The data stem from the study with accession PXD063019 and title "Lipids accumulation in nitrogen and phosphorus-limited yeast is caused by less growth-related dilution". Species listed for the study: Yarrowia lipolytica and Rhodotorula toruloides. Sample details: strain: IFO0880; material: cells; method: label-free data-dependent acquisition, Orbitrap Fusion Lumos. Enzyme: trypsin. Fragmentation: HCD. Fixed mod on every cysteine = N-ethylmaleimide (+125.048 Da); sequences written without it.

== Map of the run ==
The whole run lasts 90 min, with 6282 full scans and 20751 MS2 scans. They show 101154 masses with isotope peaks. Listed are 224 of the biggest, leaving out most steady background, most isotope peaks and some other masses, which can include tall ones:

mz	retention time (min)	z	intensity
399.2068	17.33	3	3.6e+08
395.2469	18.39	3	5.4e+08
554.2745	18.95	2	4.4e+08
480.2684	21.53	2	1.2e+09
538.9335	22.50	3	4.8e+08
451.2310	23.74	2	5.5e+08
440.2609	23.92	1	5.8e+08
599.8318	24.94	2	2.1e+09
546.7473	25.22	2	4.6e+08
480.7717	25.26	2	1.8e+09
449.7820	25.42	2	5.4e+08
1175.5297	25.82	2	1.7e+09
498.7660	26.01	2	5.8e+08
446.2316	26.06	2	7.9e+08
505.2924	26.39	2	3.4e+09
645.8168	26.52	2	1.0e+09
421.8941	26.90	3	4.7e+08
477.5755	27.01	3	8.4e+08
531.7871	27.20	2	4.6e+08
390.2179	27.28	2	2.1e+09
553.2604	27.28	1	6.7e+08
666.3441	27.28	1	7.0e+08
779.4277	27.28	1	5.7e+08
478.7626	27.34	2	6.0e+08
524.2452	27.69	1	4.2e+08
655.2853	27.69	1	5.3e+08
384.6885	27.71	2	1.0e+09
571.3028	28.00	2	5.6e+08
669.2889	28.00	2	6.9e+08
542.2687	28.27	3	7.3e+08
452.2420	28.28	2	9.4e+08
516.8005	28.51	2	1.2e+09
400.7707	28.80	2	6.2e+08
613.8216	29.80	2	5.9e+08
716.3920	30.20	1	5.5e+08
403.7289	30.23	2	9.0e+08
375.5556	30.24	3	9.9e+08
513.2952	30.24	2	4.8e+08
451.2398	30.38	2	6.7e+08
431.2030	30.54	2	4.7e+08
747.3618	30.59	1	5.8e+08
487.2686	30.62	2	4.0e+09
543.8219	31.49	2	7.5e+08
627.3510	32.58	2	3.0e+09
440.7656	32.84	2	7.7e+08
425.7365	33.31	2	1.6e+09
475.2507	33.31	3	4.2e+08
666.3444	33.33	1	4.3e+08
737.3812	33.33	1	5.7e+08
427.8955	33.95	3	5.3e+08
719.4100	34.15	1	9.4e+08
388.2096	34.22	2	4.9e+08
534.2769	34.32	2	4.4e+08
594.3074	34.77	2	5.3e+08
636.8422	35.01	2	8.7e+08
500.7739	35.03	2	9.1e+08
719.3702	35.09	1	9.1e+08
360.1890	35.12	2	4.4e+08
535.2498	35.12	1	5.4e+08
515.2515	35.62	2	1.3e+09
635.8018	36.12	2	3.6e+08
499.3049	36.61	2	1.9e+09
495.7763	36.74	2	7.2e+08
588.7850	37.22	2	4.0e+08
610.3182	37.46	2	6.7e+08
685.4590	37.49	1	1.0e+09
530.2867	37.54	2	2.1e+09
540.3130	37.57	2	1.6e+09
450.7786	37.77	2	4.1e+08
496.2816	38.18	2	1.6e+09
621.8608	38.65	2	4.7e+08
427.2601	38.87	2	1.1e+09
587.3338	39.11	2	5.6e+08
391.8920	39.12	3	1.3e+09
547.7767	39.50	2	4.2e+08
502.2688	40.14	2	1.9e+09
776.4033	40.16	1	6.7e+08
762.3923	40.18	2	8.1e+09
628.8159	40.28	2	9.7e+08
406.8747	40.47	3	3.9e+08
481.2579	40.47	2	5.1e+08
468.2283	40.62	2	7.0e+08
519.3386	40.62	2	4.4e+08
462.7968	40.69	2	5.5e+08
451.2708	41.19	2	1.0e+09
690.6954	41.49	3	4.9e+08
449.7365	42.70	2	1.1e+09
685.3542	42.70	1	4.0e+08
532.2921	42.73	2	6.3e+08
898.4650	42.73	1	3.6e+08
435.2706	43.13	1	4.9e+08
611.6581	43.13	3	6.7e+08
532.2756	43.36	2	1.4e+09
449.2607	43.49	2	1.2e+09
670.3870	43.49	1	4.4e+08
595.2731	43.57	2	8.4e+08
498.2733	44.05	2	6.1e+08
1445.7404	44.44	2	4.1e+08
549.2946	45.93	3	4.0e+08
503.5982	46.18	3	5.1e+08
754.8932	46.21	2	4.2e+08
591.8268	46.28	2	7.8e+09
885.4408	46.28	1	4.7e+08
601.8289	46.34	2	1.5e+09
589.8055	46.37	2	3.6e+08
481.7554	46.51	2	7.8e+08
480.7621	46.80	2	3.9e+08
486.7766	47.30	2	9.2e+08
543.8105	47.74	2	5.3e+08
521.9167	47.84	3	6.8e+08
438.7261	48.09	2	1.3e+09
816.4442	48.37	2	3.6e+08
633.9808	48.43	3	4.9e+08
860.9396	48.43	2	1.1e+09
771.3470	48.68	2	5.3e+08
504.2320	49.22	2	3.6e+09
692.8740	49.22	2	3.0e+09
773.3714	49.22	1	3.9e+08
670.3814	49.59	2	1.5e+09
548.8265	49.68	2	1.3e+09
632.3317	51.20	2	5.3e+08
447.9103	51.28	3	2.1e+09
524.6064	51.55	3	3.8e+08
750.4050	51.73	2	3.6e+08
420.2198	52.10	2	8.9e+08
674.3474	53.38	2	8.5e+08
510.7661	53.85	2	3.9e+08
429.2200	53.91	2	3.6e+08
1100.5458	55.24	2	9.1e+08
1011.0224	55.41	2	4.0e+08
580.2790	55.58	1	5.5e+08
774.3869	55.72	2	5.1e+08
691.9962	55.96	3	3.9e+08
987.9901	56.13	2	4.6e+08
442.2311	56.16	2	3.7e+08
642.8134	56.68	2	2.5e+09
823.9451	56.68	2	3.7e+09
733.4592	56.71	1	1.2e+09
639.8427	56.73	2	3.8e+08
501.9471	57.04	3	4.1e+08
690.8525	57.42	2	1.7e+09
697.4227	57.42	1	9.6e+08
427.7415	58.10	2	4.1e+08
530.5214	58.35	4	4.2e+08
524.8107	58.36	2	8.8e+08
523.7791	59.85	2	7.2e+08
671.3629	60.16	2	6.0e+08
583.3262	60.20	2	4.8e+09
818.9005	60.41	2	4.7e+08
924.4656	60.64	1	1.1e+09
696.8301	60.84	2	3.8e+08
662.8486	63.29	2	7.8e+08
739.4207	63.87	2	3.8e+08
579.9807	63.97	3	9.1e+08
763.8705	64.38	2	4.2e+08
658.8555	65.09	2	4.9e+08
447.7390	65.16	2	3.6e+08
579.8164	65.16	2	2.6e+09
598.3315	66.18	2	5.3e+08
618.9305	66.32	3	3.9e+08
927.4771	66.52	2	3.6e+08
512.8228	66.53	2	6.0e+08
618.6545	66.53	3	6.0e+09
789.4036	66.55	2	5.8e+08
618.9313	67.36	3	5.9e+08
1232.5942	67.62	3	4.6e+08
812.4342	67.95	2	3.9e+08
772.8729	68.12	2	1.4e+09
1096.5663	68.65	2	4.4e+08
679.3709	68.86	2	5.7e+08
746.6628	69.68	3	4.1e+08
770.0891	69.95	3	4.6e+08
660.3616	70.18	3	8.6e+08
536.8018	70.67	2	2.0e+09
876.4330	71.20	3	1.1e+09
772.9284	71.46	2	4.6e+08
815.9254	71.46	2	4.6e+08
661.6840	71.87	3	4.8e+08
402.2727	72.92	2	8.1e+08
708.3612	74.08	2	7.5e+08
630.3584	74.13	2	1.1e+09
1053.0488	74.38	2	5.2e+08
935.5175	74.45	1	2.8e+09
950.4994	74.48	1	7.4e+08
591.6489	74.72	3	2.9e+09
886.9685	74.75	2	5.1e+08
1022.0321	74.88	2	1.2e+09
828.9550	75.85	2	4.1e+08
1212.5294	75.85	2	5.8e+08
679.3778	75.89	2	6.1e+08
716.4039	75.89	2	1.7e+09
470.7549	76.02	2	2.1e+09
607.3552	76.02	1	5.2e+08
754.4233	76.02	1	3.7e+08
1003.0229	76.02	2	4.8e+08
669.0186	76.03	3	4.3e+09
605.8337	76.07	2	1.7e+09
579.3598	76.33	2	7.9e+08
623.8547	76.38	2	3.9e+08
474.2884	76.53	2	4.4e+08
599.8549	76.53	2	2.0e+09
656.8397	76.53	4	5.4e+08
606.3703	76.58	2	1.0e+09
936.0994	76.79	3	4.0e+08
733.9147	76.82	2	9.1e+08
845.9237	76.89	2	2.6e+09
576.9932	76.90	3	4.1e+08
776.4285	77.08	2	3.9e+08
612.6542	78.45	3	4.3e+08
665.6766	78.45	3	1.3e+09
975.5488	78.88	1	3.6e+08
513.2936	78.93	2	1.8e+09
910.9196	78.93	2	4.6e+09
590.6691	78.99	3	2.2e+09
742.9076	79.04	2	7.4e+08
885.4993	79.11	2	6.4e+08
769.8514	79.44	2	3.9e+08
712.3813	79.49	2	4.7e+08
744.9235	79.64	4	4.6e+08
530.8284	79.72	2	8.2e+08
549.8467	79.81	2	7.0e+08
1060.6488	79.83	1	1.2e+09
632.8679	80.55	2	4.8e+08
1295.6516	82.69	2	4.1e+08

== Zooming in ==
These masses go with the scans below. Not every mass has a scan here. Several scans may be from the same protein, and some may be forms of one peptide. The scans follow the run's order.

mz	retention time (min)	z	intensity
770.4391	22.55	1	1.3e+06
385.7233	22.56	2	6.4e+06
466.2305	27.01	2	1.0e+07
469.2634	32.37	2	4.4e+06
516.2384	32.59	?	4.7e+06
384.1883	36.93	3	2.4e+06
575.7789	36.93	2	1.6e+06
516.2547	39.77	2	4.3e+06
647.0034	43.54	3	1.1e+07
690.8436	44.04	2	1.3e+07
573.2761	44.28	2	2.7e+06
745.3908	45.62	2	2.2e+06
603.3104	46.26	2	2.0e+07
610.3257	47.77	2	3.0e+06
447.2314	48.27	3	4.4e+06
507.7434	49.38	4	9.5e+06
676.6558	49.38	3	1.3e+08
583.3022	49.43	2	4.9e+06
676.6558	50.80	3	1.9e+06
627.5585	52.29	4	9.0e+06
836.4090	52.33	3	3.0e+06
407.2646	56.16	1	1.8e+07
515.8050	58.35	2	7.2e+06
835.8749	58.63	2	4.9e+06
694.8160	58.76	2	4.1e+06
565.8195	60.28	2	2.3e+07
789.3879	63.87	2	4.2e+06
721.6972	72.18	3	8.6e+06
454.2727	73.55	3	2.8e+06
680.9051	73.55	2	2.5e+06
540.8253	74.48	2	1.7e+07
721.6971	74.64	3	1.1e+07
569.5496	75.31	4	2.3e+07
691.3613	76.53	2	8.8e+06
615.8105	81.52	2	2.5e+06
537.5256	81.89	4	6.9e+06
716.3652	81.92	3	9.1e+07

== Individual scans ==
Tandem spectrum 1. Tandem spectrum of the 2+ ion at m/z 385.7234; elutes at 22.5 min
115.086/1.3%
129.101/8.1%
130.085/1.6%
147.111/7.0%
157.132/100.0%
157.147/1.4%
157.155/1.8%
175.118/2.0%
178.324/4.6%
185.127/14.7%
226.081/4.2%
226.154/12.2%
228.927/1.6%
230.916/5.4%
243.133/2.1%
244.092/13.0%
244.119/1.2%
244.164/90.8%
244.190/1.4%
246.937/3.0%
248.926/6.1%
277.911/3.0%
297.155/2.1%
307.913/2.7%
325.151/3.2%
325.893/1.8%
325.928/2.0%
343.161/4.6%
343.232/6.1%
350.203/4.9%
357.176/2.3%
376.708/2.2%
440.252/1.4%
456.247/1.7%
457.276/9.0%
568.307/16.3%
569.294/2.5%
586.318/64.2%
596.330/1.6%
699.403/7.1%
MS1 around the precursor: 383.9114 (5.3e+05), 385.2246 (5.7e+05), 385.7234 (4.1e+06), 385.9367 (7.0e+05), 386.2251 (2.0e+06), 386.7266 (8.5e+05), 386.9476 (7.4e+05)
Proposed peptides: {"AIENVPK": "99%"}
Peaks accounted for: y1-H2O 129.101; y1-NH3 130.085; y1 147.111; a2 157.132; b2 185.127; internal EN-H2O 226.081; y2-H2O 226.154; internal IE 243.133; internal EN 244.092; y2 244.164; internal ENV-H2O 325.151; internal ENV 343.161; y3 343.232; y6++ 350.203; internal IEN 357.176; y4-NH3 440.252; y4 457.276; y5-H2O 568.307; y5-NH3 569.294; y5 586.318; y6 699.403

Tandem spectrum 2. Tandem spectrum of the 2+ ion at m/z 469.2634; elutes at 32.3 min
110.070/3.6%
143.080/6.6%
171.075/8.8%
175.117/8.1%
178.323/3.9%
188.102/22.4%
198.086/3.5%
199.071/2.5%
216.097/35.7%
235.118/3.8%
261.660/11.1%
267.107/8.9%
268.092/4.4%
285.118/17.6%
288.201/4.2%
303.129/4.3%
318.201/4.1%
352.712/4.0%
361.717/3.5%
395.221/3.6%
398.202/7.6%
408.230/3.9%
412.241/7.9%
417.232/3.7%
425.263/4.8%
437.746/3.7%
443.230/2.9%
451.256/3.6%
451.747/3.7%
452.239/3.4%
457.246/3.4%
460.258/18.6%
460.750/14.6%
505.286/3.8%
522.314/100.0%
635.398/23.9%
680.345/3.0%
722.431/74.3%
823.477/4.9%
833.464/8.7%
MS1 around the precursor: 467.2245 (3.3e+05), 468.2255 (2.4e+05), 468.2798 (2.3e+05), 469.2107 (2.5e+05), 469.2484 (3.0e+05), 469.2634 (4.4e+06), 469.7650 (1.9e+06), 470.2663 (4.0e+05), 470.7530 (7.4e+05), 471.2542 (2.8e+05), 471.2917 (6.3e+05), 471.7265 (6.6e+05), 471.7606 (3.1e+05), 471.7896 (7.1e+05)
Proposed peptides: {"NTSLPHLR": "99%"}
Peaks accounted for: imm(H) 110.070; y1 175.117; a2 188.102; b2-H2O 198.086; b2-NH3 199.071; b2 216.097; internal PH 235.118; y4++ 261.660; b3-H2O 285.118; y2 288.201; b3 303.129; y5++ 318.201; y6-H2O++ 352.712; y6++ 361.717; b4-H2O 398.202; y3-NH3 408.230; y7++ 412.241; y3 425.263; precursor-H2O++ 460.258; precursor-NH3++ 460.750; y4-NH3 505.286; y4 522.314; y5 635.398; y6 722.431; y7 823.477

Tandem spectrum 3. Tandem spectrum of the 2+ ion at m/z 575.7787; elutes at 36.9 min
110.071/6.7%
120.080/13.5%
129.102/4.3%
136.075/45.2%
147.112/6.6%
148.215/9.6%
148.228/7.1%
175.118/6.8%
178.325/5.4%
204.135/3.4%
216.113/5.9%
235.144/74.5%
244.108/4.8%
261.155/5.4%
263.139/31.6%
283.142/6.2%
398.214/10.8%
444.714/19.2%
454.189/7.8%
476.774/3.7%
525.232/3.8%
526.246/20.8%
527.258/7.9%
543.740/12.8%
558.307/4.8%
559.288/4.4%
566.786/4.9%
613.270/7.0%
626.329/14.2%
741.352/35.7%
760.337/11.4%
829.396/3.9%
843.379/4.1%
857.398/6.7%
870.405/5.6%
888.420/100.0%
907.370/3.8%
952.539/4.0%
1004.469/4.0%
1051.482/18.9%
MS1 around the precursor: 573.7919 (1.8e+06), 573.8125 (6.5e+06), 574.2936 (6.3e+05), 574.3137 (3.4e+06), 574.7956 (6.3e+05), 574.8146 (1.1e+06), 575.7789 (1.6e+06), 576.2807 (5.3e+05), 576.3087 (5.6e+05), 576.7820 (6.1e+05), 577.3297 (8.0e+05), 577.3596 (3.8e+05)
Proposed peptides: {"VYFDVEHGGK": "99%"}
Peaks accounted for: imm(H) 110.071; imm(F) 120.080; y1-H2O 129.102; imm(Y) 136.075; y1 147.112; y2 204.135; a2 235.144; y3 261.155; b2 263.139; y4 398.214; y8++ 444.714; b4 525.232; y9++ 526.246; y5 527.258; y6 626.329; y7 741.352; y8-H2O 870.405; y8 888.420; y9 1051.482

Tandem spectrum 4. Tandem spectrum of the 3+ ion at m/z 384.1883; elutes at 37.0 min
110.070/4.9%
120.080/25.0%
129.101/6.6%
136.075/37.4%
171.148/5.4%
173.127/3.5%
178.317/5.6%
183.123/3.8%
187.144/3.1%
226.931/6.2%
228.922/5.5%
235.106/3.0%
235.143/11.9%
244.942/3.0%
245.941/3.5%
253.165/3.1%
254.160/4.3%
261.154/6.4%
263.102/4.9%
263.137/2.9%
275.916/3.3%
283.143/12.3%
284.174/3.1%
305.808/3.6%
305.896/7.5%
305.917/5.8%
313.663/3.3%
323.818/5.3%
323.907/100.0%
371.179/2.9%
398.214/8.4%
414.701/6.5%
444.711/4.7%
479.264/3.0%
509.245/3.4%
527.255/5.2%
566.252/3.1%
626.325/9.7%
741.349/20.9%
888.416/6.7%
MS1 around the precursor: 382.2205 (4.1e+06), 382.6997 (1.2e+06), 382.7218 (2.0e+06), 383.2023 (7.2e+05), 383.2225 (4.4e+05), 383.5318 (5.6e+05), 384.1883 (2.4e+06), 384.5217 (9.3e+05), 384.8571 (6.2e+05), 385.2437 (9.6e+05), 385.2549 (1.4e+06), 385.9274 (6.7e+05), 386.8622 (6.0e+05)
The same neutral mass as scan 3, at another charge and at about the same time. The peaks in common include scan 3's b2, y3, y4, y5, y6, y7, y8 and y8++.
Proposed peptides: {"VYFDVEHGGK": "99%"}
Peaks accounted for: imm(H) 110.070; imm(F) 120.080; y1-H2O 129.101; imm(Y) 136.075; internal FD-CO 235.106; a2 235.143; y3 261.154; internal FD 263.102; b2 263.137; y6++ 313.663; y7++ 371.179; y4 398.214; y8++ 444.711; y5-H2O 509.245; y5 527.255; y6 626.325; y7 741.349; y8 888.416

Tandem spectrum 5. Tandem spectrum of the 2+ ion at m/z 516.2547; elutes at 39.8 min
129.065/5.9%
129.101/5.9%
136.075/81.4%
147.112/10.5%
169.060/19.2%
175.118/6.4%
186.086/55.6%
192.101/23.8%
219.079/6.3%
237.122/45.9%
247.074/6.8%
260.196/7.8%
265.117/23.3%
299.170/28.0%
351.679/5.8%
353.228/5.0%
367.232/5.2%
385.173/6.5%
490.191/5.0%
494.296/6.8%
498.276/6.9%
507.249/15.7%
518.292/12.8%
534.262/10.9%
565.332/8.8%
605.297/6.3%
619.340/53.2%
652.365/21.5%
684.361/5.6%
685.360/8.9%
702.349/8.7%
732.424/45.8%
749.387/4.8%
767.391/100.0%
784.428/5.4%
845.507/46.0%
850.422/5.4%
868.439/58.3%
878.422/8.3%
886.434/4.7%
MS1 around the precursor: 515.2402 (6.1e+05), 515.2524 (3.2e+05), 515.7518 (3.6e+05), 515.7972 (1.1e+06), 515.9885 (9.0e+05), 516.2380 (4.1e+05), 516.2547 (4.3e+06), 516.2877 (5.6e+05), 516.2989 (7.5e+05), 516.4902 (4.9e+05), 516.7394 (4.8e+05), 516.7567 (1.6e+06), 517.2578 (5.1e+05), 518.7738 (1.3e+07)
Proposed peptides: {"YTDSASFIK": "99%"}
Peaks accounted for: y1-H2O 129.101; imm(Y) 136.075; y1 147.112; a2 237.122; y2 260.196; b2 265.117; y4 494.296; precursor-H2O++ 507.249; y5 565.332; y6 652.365; y7-H2O 749.387; y7 767.391; y8-H2O 850.422; y8 868.439

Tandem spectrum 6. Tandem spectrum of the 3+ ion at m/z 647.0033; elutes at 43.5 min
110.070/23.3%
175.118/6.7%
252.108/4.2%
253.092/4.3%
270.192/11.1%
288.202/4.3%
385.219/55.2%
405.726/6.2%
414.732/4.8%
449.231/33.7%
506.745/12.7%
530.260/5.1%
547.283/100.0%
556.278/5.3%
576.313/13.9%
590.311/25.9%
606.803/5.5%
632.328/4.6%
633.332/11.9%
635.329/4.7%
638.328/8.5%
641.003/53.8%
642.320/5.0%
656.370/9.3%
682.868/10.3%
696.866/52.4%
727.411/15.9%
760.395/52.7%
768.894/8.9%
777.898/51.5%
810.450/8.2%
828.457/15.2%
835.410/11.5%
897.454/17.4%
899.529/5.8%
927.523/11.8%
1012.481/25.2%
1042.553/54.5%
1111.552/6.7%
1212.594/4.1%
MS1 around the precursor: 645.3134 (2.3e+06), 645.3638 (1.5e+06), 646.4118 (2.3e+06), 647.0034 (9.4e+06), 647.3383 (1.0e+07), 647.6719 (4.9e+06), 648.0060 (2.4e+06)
Proposed peptides: {"RLDGTLATVDHNVPTSSR": "99%"}
Peaks accounted for: imm(H) 110.070; y1 175.118; internal HN 252.108; internal DH 253.092; b2 270.192; b3 385.219; b8-H2O++ 405.726; b8++ 414.732; y8++ 449.231; y9++ 506.745; y5-NH3 530.260; y5 547.283; y10++ 556.278; b11++ 590.311; y11++ 606.803; b12-H2O++ 638.328; precursor-H2O+++ 641.003; y12++ 642.320; b6 656.370; b13++ 696.866; b7 727.411; y7 760.395; y15-H2O++ 768.894; y15++ 777.898; b8-H2O 810.450; b8 828.457; y16++ 835.410; y8 897.454; a9 899.529; b9 927.523; y9 1012.481; b10 1042.553; y10 1111.552; y11 1212.594

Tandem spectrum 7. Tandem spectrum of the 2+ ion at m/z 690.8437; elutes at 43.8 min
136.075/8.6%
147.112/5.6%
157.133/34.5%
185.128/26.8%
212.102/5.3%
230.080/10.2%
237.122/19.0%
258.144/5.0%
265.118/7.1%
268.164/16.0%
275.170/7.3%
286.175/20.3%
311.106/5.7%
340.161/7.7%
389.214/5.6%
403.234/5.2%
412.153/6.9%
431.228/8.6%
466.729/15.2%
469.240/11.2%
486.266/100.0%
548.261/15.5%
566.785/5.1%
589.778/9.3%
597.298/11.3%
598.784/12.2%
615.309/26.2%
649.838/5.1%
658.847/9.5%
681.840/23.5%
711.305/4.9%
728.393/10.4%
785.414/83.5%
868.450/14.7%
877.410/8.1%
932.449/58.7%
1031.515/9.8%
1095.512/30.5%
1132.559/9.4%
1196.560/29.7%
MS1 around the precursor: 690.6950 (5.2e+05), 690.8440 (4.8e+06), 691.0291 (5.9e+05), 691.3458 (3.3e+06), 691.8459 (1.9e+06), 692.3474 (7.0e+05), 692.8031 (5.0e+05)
Proposed peptides: {"ALTYM(ox)GLEPNQK": "99%"}
Peaks accounted for: imm(Y) 136.075; y1 147.112; a2 157.133; b2 185.128; internal PN 212.102; internal TY-CO 237.122; y2-NH3 258.144; internal TY 265.118; b3-H2O 268.164; y2 275.170; b3 286.175; internal YM(ox) 311.106; internal PNQ 340.161; y3 389.214; internal TYM(ox) 412.153; b4-H2O 431.228; y8++ 466.729; y4-NH3 469.240; y4 486.266; y9++ 548.261; y10-CH4SO++ 566.785; y10-H2O++ 589.778; y5-H2O 597.298; y10++ 598.784; y5 615.309; precursor-CH4SO++ 658.847; precursor-H2O++ 681.840; y6 728.393; y7 785.414; y8-CH4SO 868.450; b8-H2O 877.410; y8 932.449; y9-CH4SO 1031.515; y9 1095.512; y10-CH4SO 1132.559; y10 1196.560

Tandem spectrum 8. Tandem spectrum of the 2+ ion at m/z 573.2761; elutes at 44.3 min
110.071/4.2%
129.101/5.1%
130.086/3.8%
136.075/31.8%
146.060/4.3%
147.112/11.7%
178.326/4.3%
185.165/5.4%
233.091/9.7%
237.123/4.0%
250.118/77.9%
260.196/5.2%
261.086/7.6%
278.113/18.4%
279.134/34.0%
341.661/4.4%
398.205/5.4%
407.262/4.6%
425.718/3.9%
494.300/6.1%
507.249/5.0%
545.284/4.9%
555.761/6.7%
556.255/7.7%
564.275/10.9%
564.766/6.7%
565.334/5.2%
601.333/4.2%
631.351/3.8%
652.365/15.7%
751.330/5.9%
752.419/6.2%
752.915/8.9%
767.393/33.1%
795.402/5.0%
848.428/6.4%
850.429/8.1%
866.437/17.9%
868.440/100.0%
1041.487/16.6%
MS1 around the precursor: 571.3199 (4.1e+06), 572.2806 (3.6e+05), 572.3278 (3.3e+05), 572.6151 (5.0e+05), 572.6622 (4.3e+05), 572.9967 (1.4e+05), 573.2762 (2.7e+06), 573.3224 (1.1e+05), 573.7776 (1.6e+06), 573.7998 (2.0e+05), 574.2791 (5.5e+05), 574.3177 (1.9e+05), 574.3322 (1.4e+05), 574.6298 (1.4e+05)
Relative to scan 5, the neutral mass is about 114.04 Da heavier. Shared peaks include scan 5's y1, y2, y4, y5, y6, y7 and y8.
Proposed peptides: {"NYTDSASFIK": "99%"}
Peaks accounted for: y1-H2O 129.101; y1-NH3 130.086; imm(Y) 136.075; y1 147.112; a2 250.118; y2 260.196; b2-NH3 261.086; b2 278.113; y3 407.262; y8-H2O++ 425.718; y4 494.300; y9-H2O++ 507.249; precursor-H2O++ 564.275; precursor-NH3++ 564.766; y5 565.334; y6 652.365; y7 767.393; y8-H2O 850.429; y8 868.440

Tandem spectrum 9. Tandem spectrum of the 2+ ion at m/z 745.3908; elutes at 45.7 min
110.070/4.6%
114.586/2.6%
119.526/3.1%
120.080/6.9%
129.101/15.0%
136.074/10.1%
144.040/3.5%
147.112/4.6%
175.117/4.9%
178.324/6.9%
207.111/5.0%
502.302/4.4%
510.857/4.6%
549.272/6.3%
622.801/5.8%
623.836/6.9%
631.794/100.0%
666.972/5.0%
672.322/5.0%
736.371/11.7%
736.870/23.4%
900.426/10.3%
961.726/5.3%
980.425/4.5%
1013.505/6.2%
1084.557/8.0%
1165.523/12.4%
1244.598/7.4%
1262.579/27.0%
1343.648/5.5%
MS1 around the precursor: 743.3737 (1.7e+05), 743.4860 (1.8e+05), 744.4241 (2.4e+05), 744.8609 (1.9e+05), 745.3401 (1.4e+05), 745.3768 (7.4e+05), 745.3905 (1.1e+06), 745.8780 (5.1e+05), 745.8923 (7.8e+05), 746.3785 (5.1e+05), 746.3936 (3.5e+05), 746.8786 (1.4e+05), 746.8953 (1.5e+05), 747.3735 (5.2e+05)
Proposed peptides: no peptide assigned

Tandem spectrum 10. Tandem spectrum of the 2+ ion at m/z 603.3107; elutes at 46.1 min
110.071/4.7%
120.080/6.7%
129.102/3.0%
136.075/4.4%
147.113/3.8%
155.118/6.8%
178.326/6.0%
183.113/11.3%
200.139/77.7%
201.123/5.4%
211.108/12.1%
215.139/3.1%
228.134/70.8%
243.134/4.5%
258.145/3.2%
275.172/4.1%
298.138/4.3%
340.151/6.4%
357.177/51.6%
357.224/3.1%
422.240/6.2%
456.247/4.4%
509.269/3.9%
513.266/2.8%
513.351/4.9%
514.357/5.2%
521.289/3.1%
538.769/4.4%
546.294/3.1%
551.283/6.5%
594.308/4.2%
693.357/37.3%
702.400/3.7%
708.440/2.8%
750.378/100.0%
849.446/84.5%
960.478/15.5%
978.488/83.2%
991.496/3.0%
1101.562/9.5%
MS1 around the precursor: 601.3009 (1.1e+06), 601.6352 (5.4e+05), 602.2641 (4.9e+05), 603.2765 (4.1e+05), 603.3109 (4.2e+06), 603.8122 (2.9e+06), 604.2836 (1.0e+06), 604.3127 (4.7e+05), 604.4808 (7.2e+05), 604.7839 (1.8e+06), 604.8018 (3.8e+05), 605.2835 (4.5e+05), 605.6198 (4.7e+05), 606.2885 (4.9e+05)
Proposed peptides: {"NLEVGPSSFQK": "99%"}
Peaks accounted for: imm(F) 120.080; y1-H2O 129.102; y1 147.113; a2 200.139; b2-NH3 211.108; internal LE-CO 215.139; b2 228.134; internal LE 243.134; y2-NH3 258.145; y2 275.172; b3-NH3 340.151; b3 357.177; y3 422.240; b4 456.247; y4 509.269; b5 513.266; y10++ 546.294; precursor-H2O++ 594.308; y6 693.357; y7 750.378; y8 849.446; y9-H2O 960.478; y9 978.488

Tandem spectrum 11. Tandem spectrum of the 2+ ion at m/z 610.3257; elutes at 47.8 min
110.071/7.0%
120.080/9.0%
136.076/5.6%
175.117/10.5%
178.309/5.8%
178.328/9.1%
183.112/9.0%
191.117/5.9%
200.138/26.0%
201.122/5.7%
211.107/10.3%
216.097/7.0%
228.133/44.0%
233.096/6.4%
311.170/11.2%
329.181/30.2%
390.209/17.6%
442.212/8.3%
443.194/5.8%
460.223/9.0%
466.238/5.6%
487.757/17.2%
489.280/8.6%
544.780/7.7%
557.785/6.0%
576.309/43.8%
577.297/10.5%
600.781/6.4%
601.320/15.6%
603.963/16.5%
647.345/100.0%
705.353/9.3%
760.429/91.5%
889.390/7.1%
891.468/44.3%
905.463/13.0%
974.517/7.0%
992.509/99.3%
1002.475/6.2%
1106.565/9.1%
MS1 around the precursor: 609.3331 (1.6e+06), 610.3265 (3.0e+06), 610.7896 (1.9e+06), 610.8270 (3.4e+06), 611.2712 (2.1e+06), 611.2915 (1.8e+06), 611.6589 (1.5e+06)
Proposed peptides: {"LNTMLASVSQR": "99%"}
Peaks accounted for: y1 175.117; a2 200.138; b2-NH3 211.107; internal NT 216.097; b2 228.133; internal TM 233.096; b3-H2O 311.170; b3 329.181; y3 390.209; b4-H2O 442.212; b4-NH3 443.194; b4 460.223; y9-H2O++ 487.757; y4 489.280; y10-H2O++ 544.780; y5 576.309; precursor-H2O++ 601.320; y6 647.345; y7 760.429; y8 891.468; y9-H2O 974.517; y9 992.509; y10 1106.565

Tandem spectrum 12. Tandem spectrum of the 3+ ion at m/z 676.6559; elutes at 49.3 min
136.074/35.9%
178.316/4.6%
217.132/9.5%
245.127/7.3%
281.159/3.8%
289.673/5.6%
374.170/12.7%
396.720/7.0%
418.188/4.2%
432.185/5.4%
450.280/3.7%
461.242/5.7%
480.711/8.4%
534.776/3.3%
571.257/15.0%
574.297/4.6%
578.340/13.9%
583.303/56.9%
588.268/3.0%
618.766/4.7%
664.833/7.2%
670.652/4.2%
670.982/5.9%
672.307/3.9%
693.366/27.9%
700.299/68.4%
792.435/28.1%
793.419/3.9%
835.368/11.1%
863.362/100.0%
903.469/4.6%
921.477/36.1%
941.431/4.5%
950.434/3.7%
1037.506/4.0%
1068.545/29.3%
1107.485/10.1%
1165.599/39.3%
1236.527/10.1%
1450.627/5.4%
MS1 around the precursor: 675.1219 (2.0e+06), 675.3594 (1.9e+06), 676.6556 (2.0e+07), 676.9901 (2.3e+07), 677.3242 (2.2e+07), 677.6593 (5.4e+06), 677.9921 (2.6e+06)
Proposed peptides: {"RQNGDEYPFEVDQFRK": "99%"}
Peaks accounted for: imm(Y) 136.074; y3-NH3++ 217.132; internal PF 245.127; y4-NH3++ 281.159; y4++ 289.673; internal PFE 374.170; y6++ 396.720; b7++ 432.185; y3 450.280; y7++ 461.242; b8++ 480.711; y8++ 534.776; b5 571.257; y9-H2O++ 574.297; y4 578.340; y9++ 583.303; internal PFEVD 588.268; b10++ 618.766; y10++ 664.833; precursor-H2O+++ 670.652; precursor-NH3+++ 670.982; a6 672.307; y5 693.366; b6 700.299; y6 792.435; a7 835.368; b7 863.362; y7-H2O 903.469; y7 921.477; b15++ 941.431; y8 1068.545; b9 1107.485; y9 1165.599; b10 1236.527; b12 1450.627

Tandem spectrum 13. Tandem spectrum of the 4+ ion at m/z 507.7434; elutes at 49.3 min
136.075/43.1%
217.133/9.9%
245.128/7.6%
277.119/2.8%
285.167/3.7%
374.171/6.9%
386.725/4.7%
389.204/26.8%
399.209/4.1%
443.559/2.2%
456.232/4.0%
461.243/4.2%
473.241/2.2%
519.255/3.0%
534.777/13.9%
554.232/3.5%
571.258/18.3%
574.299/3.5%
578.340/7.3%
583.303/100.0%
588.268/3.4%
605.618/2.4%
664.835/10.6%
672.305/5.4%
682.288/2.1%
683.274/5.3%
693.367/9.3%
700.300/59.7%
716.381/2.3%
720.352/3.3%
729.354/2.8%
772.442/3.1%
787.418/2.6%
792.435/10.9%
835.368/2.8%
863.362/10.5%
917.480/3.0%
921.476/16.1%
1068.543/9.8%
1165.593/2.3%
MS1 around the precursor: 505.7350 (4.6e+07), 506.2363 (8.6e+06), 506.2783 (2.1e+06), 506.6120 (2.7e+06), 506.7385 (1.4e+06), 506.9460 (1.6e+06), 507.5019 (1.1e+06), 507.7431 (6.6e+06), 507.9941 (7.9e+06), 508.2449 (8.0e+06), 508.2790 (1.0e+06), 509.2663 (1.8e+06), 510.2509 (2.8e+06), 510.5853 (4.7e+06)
Same neutral mass as scan 12, at another charge and at about the same time. The peaks in common include scan 12's y6, y7, y7++, y8, y8++, y9, y9++ and y10++.
Proposed peptides: {"RQNGDEYPFEVDQFRK": "99%"}
Peaks accounted for: imm(Y) 136.075; y3-NH3++ 217.133; internal PF 245.128; internal FE 277.119; b2 285.167; internal PFE 374.171; y9+++ 389.204; b3 399.209; y10+++ 443.559; b4 456.232; y7++ 461.243; internal PFEV 473.241; y8++ 534.777; b5-NH3 554.232; b5 571.258; y9-H2O++ 574.299; y4 578.340; y9++ 583.303; internal PFEVD 588.268; y10++ 664.835; a6 672.305; b6-H2O 682.288; b6-NH3 683.274; y5 693.367; b6 700.300; y11-H2O++ 720.352; y11++ 729.354; y6 792.435; a7 835.368; b7 863.362; y7 921.476; y8 1068.543; y9 1165.593

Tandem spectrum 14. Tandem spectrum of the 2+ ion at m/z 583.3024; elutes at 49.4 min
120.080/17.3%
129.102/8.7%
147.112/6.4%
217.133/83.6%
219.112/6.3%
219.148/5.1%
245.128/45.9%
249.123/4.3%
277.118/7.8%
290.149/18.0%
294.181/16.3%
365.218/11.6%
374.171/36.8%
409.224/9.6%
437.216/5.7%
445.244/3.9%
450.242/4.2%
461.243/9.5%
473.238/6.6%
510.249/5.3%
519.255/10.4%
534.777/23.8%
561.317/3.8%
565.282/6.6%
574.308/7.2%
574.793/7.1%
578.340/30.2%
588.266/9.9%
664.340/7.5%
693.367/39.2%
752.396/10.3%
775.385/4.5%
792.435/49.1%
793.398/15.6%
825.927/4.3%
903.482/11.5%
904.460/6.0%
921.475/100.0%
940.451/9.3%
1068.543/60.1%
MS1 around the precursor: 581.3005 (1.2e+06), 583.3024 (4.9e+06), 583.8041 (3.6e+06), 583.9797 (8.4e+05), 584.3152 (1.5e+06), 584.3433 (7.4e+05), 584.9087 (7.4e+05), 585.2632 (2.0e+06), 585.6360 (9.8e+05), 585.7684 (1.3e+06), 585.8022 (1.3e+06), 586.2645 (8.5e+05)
Compared with scan 13, the neutral mass is about 862.35 Da lighter. Recurring here: that scan's y4, y5, y6, y7, y7++, y8 and y8++.
Proposed peptides: {"PFEVDQFRK": "99%"}
Peaks accounted for: imm(F) 120.080; y1-H2O 129.102; y1 147.112; a2 217.133; b2 245.128; internal FE-CO 249.123; internal FE 277.118; b3 374.171; a4 445.244; y7++ 461.243; b4 473.238; b8++ 510.249; y8++ 534.777; y4-NH3 561.317; precursor-NH3++ 574.793; y4 578.340; b5 588.266; y5 693.367; y6 792.435; y7 921.475; y8 1068.543

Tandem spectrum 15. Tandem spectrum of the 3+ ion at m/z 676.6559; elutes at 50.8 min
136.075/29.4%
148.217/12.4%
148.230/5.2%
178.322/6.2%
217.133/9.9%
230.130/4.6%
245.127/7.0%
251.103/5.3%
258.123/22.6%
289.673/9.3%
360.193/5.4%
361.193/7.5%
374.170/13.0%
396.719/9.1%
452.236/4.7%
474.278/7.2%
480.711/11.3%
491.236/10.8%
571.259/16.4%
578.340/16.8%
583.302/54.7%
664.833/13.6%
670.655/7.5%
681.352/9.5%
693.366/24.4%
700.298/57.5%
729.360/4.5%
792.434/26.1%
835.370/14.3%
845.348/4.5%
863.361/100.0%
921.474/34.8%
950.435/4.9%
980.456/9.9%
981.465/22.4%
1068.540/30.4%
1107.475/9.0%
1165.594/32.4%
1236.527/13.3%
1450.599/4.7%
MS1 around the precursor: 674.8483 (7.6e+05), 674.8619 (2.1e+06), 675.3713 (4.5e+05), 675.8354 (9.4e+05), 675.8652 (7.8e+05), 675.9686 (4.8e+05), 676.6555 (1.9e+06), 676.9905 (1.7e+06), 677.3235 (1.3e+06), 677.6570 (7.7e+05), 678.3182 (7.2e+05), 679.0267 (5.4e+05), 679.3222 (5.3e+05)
Same precursor as scan 12, but 2 min later. The peaks in common include that scan's y5, y6, y6++, y7, y8, y9, y9++ and y10++.
Proposed peptides: {"RQNGDEYPFEVDQFRK": "99%"}
Peaks accounted for: imm(Y) 136.075; y3-NH3++ 217.133; internal PF 245.127; y4++ 289.673; internal PFE 374.170; y6++ 396.719; y7-H2O++ 452.236; b8++ 480.711; b5 571.259; y4 578.340; y9++ 583.302; y10++ 664.833; precursor-H2O+++ 670.655; y5 693.366; b6 700.298; y11++ 729.360; y6 792.434; a7 835.370; b7-H2O 845.348; b7 863.361; y7 921.474; y8 1068.540; b9 1107.475; y9 1165.594; b10 1236.527

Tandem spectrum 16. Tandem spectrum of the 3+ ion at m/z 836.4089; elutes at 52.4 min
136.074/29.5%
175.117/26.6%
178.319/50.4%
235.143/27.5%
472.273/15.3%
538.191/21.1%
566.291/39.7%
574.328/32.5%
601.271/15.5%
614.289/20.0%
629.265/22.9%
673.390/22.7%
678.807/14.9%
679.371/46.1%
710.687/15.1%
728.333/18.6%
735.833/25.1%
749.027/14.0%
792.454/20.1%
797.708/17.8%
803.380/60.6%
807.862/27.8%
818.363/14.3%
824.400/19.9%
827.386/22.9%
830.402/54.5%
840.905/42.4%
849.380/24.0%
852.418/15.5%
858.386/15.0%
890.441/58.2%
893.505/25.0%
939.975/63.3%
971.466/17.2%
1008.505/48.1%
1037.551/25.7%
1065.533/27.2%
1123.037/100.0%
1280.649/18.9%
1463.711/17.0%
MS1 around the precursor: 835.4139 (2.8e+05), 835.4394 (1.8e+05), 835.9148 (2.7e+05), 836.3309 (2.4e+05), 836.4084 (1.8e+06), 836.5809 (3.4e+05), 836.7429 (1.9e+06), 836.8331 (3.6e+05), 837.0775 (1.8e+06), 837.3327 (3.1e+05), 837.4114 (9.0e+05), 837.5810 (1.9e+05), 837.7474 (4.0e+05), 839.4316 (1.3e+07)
Proposed peptides: {"VYDNHVVREDENGSTILYIDR": "99%"}
Peaks accounted for: imm(Y) 136.074; y1 175.117; a2 235.143; y4 566.291; a5 601.271; b10++ 614.289; b5 629.265; b11++ 678.807; y5 679.371; y18+++ 710.687; b6 728.333; b12++ 735.833; y19+++ 749.027; y6 792.454; y20+++ 803.380; b14++ 807.862; precursor-H2O+++ 830.402; y14++ 840.905; b15-H2O++ 849.380; b15++ 858.386; y15++ 890.441; y7 893.505; y16++ 939.975; b17++ 971.466; y17++ 1008.505; y9 1037.551; y18++ 1065.533; y19++ 1123.037; y11 1280.649

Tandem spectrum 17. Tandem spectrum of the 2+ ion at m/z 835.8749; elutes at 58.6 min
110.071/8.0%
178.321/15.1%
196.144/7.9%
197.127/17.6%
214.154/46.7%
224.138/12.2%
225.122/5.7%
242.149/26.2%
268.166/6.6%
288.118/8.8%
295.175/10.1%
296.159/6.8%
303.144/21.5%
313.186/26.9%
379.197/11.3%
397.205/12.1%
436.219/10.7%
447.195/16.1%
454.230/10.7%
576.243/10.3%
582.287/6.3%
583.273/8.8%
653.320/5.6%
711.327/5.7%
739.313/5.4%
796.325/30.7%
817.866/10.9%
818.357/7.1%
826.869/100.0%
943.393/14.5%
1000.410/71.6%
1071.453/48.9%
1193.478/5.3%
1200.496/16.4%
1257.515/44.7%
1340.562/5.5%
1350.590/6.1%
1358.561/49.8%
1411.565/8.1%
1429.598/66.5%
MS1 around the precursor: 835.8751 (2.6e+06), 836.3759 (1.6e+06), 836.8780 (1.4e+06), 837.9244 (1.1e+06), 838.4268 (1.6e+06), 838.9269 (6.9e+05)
Proposed peptides: {"QLATGEAGFGYEGSHF": "99%"}
Peaks accounted for: imm(H) 110.071; a2 214.154; b2-H2O 224.138; b2-NH3 225.122; b2 242.149; internal TGE 288.118; b3-H2O 295.175; b3-NH3 296.159; y2 303.144; b3 313.186; b4-NH3 397.205; y4 447.195; b5-NH3 454.230; y5 576.243; b6-H2O 582.287; b6-NH3 583.273; b7-H2O 653.320; b8-NH3 711.327; y7 796.325; precursor-H2O++ 826.869; y8 943.393; y9 1000.410; y10 1071.453; y11 1200.496; y12 1257.515; y13-H2O 1340.562; b14-H2O 1350.590; y13 1358.561; y14 1429.598

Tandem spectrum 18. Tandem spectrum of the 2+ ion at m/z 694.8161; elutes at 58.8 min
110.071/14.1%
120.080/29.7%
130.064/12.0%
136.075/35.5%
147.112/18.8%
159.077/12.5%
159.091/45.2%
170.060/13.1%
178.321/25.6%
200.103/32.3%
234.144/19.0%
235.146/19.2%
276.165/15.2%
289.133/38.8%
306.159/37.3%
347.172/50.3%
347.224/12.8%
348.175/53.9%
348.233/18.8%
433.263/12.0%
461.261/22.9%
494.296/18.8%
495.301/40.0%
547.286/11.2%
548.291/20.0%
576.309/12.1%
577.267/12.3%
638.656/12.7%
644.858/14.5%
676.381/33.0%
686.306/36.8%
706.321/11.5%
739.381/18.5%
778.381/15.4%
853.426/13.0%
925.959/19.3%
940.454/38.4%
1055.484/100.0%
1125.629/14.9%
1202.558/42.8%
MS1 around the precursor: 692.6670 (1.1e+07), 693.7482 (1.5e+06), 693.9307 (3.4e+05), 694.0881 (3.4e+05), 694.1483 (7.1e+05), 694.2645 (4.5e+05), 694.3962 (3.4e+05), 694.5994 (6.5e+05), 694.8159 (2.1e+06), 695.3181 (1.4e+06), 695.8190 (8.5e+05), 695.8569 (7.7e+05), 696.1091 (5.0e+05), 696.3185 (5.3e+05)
Proposed peptides: no reliable match

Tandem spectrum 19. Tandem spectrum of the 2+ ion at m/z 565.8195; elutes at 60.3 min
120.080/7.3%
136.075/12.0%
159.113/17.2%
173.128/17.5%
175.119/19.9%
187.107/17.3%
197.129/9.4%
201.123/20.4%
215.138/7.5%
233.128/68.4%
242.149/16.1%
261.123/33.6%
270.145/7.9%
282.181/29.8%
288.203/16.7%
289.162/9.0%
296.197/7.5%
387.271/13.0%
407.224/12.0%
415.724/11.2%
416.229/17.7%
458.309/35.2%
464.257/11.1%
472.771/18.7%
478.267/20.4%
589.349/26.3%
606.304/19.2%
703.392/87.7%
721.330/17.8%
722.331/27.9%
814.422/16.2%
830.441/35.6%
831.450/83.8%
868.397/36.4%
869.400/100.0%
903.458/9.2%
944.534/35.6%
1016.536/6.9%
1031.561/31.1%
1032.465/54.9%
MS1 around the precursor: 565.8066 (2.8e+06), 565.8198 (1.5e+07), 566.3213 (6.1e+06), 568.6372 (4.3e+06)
Proposed peptides: {"VSLQNMAVLR": "99%"}
Peaks accounted for: a2 159.113; internal SL-CO 173.128; y1 175.119; b2 187.107; internal SL 201.123; internal LQ 242.149; b3-H2O 282.181; y2 288.203; y3 387.271; y7++ 416.229; y4 458.309; y8-NH3++ 464.257; y8++ 472.771; y5 589.349; y6 703.392; y7-NH3 814.422; y7 831.450; y8 944.534; y9 1031.561

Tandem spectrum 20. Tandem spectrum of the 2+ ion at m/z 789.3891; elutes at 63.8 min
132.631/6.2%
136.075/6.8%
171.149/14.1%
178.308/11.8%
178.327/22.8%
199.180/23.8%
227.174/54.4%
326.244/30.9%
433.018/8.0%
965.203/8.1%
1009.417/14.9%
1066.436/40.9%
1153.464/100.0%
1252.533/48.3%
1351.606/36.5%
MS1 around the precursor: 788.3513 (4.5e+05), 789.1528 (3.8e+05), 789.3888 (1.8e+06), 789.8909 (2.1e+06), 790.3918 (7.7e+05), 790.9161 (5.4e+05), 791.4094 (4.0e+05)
Proposed peptides: {"ILVVSGGNFGCGSSR": "90%"}
Peaks accounted for: a2 199.180; b2 227.174; b3 326.244; y9 1009.417; y10 1066.436; y11 1153.464; y12 1252.533; y13 1351.606

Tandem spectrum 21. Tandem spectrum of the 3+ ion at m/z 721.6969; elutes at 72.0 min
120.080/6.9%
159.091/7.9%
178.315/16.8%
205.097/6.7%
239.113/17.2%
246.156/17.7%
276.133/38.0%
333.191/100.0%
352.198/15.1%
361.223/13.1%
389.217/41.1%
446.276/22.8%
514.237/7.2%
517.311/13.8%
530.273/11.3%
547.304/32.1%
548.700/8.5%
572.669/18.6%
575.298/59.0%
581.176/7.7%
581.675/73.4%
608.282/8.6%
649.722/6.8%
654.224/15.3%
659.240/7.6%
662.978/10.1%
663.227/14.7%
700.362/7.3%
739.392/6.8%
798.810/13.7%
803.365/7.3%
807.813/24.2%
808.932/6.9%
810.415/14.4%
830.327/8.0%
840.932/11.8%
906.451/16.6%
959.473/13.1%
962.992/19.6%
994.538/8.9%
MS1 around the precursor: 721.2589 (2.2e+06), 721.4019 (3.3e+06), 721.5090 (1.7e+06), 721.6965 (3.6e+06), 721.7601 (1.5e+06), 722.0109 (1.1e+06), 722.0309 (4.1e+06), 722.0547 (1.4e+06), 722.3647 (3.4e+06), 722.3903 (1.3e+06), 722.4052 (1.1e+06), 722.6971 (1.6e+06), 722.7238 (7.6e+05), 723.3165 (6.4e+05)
Proposed peptides: {"THLMSPAM(ox)AAAAAIAGHLADAR": "80%", "THLM(ox)SPAMAAAAAIAGHLADAR": "10%"}
The doubt is over which residue is modified.
Peaks accounted for, taking the likeliest candidate: b2 239.113; y2 246.156; b3 352.198; b10++ 514.237; precursor-CH4SO+++ 700.362; y7 739.392; y18-CH4SO++ 808.932; y8 810.415; y18++ 840.932; y19++ 906.451; b20++ 959.473; y20++ 962.992; y10 994.538

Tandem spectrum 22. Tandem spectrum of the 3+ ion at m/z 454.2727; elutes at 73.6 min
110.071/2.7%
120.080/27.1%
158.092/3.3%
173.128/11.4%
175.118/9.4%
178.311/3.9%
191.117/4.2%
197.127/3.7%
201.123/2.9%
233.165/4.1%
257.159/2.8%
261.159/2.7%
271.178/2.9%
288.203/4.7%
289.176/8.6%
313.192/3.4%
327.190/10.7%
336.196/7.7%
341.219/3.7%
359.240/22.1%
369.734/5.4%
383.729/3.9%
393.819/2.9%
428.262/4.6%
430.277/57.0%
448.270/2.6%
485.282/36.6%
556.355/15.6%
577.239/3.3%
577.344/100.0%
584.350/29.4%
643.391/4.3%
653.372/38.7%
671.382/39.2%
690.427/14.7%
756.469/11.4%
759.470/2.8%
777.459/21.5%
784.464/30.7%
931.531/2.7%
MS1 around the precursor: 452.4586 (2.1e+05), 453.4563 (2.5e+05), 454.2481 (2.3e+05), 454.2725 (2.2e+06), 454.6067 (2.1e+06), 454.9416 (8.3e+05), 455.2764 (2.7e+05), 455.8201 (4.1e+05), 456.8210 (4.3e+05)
Proposed peptides: {"RTGLGVSLFAALR": "99%"}
Peaks accounted for: imm(F) 120.080; b3++ 158.092; internal SL-CO 173.128; y1 175.118; internal SL 201.123; internal LF-CO 233.165; internal LF 261.159; y2-NH3 271.178; y2 288.203; y5++ 289.176; b7-H2O++ 327.190; b7++ 336.196; y3 359.240; b8-H2O++ 383.729; b4 428.262; y4 430.277; precursor-H2O+++ 448.270; b5 485.282; a6 556.355; y5 577.344; b6 584.350; a7 643.391; b7-H2O 653.372; b7 671.382; y6 690.427; a8 756.469; y7 777.459; b8 784.464; b9 931.531

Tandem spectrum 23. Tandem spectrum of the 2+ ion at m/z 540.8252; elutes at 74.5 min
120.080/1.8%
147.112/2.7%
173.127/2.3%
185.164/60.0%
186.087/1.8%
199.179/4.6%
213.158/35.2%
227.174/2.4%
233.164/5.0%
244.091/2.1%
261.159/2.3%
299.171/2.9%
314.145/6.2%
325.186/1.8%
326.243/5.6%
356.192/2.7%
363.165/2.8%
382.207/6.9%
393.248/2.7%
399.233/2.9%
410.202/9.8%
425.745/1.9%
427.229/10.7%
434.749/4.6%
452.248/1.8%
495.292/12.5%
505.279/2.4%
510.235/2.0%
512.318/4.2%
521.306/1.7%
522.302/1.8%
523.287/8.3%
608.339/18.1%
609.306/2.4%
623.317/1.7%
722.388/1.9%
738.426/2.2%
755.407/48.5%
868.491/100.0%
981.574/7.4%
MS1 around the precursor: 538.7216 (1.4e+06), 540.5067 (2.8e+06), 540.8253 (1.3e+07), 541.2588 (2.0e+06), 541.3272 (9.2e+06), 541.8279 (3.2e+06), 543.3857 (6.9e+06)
Proposed peptides: {"VIIFSQFVK": "99%"}
Peaks accounted for: imm(F) 120.080; y1 147.112; a2 185.164; internal II-CO 199.179; b2 213.158; internal II 227.174; y4++ 261.159; b3 326.243; internal FSQ 363.165; y3 393.248; y7-H2O++ 425.745; y7++ 434.749; internal FSQF 510.235; y4 521.306; y5 608.339; y6 755.407; y7 868.491; y8 981.574

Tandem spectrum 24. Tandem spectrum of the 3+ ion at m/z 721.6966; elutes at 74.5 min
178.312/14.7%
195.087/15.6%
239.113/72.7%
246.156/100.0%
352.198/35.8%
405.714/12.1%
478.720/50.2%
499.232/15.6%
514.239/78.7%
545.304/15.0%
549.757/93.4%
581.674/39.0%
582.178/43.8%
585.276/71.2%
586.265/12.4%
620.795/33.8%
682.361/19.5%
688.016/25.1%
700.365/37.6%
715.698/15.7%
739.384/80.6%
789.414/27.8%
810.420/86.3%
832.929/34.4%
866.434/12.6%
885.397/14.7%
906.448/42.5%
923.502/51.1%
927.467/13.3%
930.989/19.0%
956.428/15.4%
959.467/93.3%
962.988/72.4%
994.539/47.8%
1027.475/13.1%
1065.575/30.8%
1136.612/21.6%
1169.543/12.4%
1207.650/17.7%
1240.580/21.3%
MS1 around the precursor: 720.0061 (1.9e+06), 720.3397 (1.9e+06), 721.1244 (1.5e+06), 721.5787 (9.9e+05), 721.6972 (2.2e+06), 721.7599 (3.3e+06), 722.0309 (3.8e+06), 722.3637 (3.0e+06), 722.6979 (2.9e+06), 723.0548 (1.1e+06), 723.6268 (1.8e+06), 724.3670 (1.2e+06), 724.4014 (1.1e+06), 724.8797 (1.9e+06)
Proposed peptides: {"THLM(ox)SPAMAAAAAIAGHLADAR": "99%"}
Peaks accounted for: internal GH 195.087; b2 239.113; y2 246.156; b3 352.198; y8++ 405.714; b9++ 478.720; b4 499.232; b10++ 514.239; y5 545.304; b11++ 549.757; b12++ 585.276; b5 586.265; b13++ 620.795; y6 682.361; y21+++ 688.016; precursor-CH4SO+++ 700.365; precursor-H2O+++ 715.698; y7 739.384; y17++ 789.414; y8 810.420; y18++ 832.929; b18++ 866.434; b8 885.397; y19++ 906.448; y9 923.502; y20-CH4SO++ 930.989; b9 956.428; b20++ 959.467; y20++ 962.988; y10 994.539; b10 1027.475; y11 1065.575; y12 1136.612; b12 1169.543; y13 1207.650; b13 1240.580

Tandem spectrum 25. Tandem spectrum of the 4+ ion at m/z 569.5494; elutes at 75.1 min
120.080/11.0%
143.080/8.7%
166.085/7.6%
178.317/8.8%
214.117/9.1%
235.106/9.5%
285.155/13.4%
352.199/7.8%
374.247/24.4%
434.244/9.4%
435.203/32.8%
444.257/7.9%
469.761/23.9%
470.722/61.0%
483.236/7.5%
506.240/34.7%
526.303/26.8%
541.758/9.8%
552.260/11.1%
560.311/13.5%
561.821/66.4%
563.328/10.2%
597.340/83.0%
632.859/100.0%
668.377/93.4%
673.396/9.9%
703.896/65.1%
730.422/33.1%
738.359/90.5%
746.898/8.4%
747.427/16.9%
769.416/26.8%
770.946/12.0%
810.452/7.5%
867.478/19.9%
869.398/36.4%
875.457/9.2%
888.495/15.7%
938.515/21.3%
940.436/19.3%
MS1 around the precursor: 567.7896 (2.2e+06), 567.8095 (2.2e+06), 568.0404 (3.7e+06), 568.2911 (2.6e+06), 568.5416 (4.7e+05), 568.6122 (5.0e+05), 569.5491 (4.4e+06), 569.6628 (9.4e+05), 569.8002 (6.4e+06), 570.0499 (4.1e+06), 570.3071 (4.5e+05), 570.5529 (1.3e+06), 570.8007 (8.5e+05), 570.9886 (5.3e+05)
Proposed peptides: {"THLMSPAMAAAAAIAGHLADARK": "99%"}
Peaks accounted for: internal AA 143.080; internal AAA 214.117; internal AAAA 285.155; b3 352.199; y3 374.247; y8++ 434.244; b8++ 435.203; y9++ 469.761; b9++ 470.722; b4 483.236; b10++ 506.240; y10++ 526.303; b11++ 541.758; b5-H2O 552.260; y5 560.311; y11++ 561.821; y12++ 597.340; y13++ 632.859; y14++ 668.377; y6 673.396; y15++ 703.896; b7 738.359; y16++ 769.416; y7 810.452; y8 867.478; b8 869.398; y9 938.515; b9 940.436

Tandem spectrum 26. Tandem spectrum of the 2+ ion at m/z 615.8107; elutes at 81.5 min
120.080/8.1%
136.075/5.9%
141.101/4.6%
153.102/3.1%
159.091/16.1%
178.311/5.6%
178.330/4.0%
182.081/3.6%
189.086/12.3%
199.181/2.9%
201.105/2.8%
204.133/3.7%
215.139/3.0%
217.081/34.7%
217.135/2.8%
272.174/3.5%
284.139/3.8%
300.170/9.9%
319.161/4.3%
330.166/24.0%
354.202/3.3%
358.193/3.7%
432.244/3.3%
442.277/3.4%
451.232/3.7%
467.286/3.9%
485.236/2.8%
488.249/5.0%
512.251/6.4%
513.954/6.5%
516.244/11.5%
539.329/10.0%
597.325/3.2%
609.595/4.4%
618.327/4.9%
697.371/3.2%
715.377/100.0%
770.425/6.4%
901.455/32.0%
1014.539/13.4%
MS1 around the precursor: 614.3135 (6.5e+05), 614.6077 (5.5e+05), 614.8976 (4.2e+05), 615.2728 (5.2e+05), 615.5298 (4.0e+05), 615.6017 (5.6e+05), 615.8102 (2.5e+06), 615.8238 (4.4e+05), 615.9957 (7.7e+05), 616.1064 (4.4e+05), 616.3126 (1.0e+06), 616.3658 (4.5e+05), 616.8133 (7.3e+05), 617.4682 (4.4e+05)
Proposed peptides: {"SELWPWLDGK": "99%"}
Peaks accounted for: imm(W) 159.091; a2 189.086; y2 204.133; b2 217.081; internal LW-CO 272.174; internal WP 284.139; internal LW 300.170; y3 319.161; b3 330.166; y6++ 358.193; y4 432.244; y7++ 451.232; a4 488.249; internal PWLD 512.251; b4 516.244; y5 618.327; y6-H2O 697.371; y6 715.377; y7 901.455; y8 1014.539

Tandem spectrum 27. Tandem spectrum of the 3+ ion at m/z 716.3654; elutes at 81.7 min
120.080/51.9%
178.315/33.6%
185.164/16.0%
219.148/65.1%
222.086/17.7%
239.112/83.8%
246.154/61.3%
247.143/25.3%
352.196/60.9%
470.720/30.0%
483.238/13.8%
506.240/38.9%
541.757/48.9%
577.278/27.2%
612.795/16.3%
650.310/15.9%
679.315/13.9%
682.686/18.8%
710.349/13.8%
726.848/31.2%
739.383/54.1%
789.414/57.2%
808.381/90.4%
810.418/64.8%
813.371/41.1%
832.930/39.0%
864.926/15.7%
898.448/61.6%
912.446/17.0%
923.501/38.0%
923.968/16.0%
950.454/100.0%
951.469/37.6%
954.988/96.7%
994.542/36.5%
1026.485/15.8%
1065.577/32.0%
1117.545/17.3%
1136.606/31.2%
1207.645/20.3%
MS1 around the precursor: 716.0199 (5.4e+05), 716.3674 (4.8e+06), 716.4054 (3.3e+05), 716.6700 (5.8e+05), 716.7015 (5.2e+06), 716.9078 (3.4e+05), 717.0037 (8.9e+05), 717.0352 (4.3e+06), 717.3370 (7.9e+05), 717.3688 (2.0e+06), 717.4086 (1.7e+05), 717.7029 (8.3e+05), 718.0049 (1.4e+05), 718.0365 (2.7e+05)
Compared with scan 24, this peptide measures about 15.99 Da lighter. Shared peaks include scan 24's y8, y9, y10, y11, y12, y13, y17++ and y18++. Shifted by that mass, divided by the ion's charge: that scan's b4 to 483.238, b9++ to 470.720, b10++ to 506.240, b11++ to 541.757, b12++ to 577.278.
Proposed peptides: {"THLMSPAMAAAAAIAGHLADAR": "99%"}
Peaks accounted for: b2 239.112; y2 246.154; b3 352.196; b9++ 470.720; b4 483.238; b10++ 506.240; b11++ 541.757; b12++ 577.278; b13++ 612.795; y21+++ 682.686; y7 739.383; y17++ 789.414; y8 810.418; y18++ 832.930; y19++ 898.448; y9 923.501; b20++ 951.469; y20++ 954.988; y10 994.542; y11 1065.577; y12 1136.606; y13 1207.645

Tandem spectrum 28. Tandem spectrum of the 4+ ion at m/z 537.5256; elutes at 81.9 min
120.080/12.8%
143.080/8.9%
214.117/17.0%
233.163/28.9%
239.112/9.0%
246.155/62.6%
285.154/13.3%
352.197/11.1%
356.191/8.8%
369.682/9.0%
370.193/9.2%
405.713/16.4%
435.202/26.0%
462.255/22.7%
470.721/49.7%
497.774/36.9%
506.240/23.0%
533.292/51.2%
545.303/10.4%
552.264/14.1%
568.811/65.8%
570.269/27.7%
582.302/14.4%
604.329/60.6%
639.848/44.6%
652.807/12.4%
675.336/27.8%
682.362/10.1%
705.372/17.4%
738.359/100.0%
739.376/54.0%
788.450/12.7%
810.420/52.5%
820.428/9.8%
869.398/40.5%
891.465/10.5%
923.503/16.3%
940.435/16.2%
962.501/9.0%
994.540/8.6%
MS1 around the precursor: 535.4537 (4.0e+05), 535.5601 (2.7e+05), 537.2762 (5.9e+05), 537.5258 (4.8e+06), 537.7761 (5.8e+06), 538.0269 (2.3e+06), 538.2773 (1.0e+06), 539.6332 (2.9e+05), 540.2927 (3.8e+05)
Same neutral mass as scan 27, in a different charge state and at about the same time. Recurring here: that scan's b3, b9++, b10++, y2, y7, y8, y9 and y10.
Proposed peptides: {"THLMSPAMAAAAAIAGHLADAR": "99%"}
Peaks accounted for: internal AA 143.080; internal AAA 214.117; b2 239.112; y2 246.155; internal AAAA 285.154; b3 352.197; b7++ 369.682; y7++ 370.193; y8++ 405.713; b8++ 435.202; y9++ 462.255; b9++ 470.721; y10++ 497.774; b10++ 506.240; y11++ 533.292; y5 545.303; b5-H2O 552.264; y12++ 568.811; b5 570.269; y13++ 604.329; y14++ 639.848; y6 682.362; y15++ 705.372; b7 738.359; y7 739.376; y8 810.420; b8 869.398; y9 923.503; b9 940.435; y10 994.540

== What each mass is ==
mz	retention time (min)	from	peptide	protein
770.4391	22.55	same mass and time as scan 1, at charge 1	AIENVPK	Peptidyl-prolyl cis-trans isomerase (A0A0K3C6R4)
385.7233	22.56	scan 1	AIENVPK	Peptidyl-prolyl cis-trans isomerase (A0A0K3C6R4)
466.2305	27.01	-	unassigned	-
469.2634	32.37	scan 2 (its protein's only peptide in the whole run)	NTSLPHLR	Chalcone-flavanone isomerase-domain containing protein (A0A0K3CH23) (rests on one peptide)
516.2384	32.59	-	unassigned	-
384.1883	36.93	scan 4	VYFDVEHGGK	Peptidyl-prolyl cis-trans isomerase (A0A0K3C6R4)
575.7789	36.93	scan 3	VYFDVEHGGK	Peptidyl-prolyl cis-trans isomerase (A0A0K3C6R4)
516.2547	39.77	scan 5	YTDSASFIK	3-isopropylmalate dehydratase (A0A061B0H7)
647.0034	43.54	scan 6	RLDGTLATVDHNVPTSSR	3-isopropylmalate dehydratase (A0A061B0H7)
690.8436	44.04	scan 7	ALTYM(ox)GLEPNQK	3-isopropylmalate dehydratase (A0A061B0H7)
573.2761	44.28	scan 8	NYTDSASFIK	3-isopropylmalate dehydratase (A0A061B0H7)
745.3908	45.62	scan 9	unassigned	-
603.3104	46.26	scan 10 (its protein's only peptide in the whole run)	NLEVGPSSFQK	non-specific serine/threonine protein kinase (A0A0K3CNI5) (rests on one peptide)
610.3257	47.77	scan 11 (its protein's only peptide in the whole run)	LNTMLASVSQR	Snare protein syntaxin 18/UFE1 (A0A0K3CKT9) (rests on one peptide)
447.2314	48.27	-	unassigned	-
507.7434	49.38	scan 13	RQNGDEYPFEVDQFRK	3-isopropylmalate dehydratase (A0A061B0H7)
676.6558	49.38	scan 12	RQNGDEYPFEVDQFRK	3-isopropylmalate dehydratase (A0A061B0H7)
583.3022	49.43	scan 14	PFEVDQFRK	3-isopropylmalate dehydratase (A0A061B0H7)
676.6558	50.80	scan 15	RQNGDEYPFEVDQFRK	3-isopropylmalate dehydratase (A0A061B0H7)
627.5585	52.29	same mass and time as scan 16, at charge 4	VYDNHVVREDENGSTILYIDR	3-isopropylmalate dehydratase (A0A061B0H7)
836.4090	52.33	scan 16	VYDNHVVREDENGSTILYIDR	3-isopropylmalate dehydratase (A0A061B0H7)
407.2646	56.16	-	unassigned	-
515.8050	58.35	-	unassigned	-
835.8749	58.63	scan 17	QLATGEAGFGYEGSHF	Peptidyl-prolyl cis-trans isomerase (A0A0K3C6R4)
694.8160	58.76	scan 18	unassigned	-
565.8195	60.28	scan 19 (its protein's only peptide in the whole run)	VSLQNMAVLR	Uncharacterized protein (A0A0K3CE73) (rests on one peptide)
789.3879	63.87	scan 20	ILVVSGGNFGCGSSR	3-isopropylmalate dehydratase (A0A061B0H7)
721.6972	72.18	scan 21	THLMSPAM(ox)AAAAAIAGHLADAR (site uncertain)	3-isopropylmalate dehydratase (A0A061B0H7)
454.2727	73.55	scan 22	RTGLGVSLFAALR	3-isopropylmalate dehydratase (A0A061B0H7)
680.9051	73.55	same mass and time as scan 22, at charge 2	RTGLGVSLFAALR	3-isopropylmalate dehydratase (A0A061B0H7)
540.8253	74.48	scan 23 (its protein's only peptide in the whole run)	VIIFSQFVK	BY PROTMAP: gi|472583352|gb|EMS20995.1| SNF3 family helicase/atpase [Rhodosporidium toruloides NP11] gi|647401772|emb|CDR48127.1| RHTO0S16e01838g1_1 [Rhodosporidium toruloides] (A0A0K3C9L0) (rests on one peptide)
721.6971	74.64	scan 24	THLM(ox)SPAMAAAAAIAGHLADAR	3-isopropylmalate dehydratase (A0A061B0H7)
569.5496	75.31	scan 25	THLMSPAMAAAAAIAGHLADARK	3-isopropylmalate dehydratase (A0A061B0H7)
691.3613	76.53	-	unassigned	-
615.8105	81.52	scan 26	SELWPWLDGK	3-isopropylmalate dehydratase (A0A061B0H7)
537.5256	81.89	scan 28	THLMSPAMAAAAAIAGHLADAR	3-isopropylmalate dehydratase (A0A061B0H7)
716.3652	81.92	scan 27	THLMSPAMAAAAAIAGHLADAR	3-isopropylmalate dehydratase (A0A061B0H7)

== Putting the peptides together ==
- Scans 1, 3, 4 and 17: 3 peptides of Peptidyl-prolyl cis-trans isomerase (FGENESH: predicted gene_1.394, A0A0K3C6R4). These scans cover residues 39-48, 71-86 and 174-180 of its 217 residues.
- Scans 5, 6, 7, 8, 12, 13, 14, 15, 16, 20, 21, 22, 24, 25, 26, 27 and 28: 12 peptides of 3-isopropylmalate dehydratase (RHTO0S_05e03884g, A0A061B0H7). These scans cover residues 11-31, 55-72, 74-83, 330-341, 450-472, 564-576, 599-613, 680-695 and 723-732 of its 751 residues.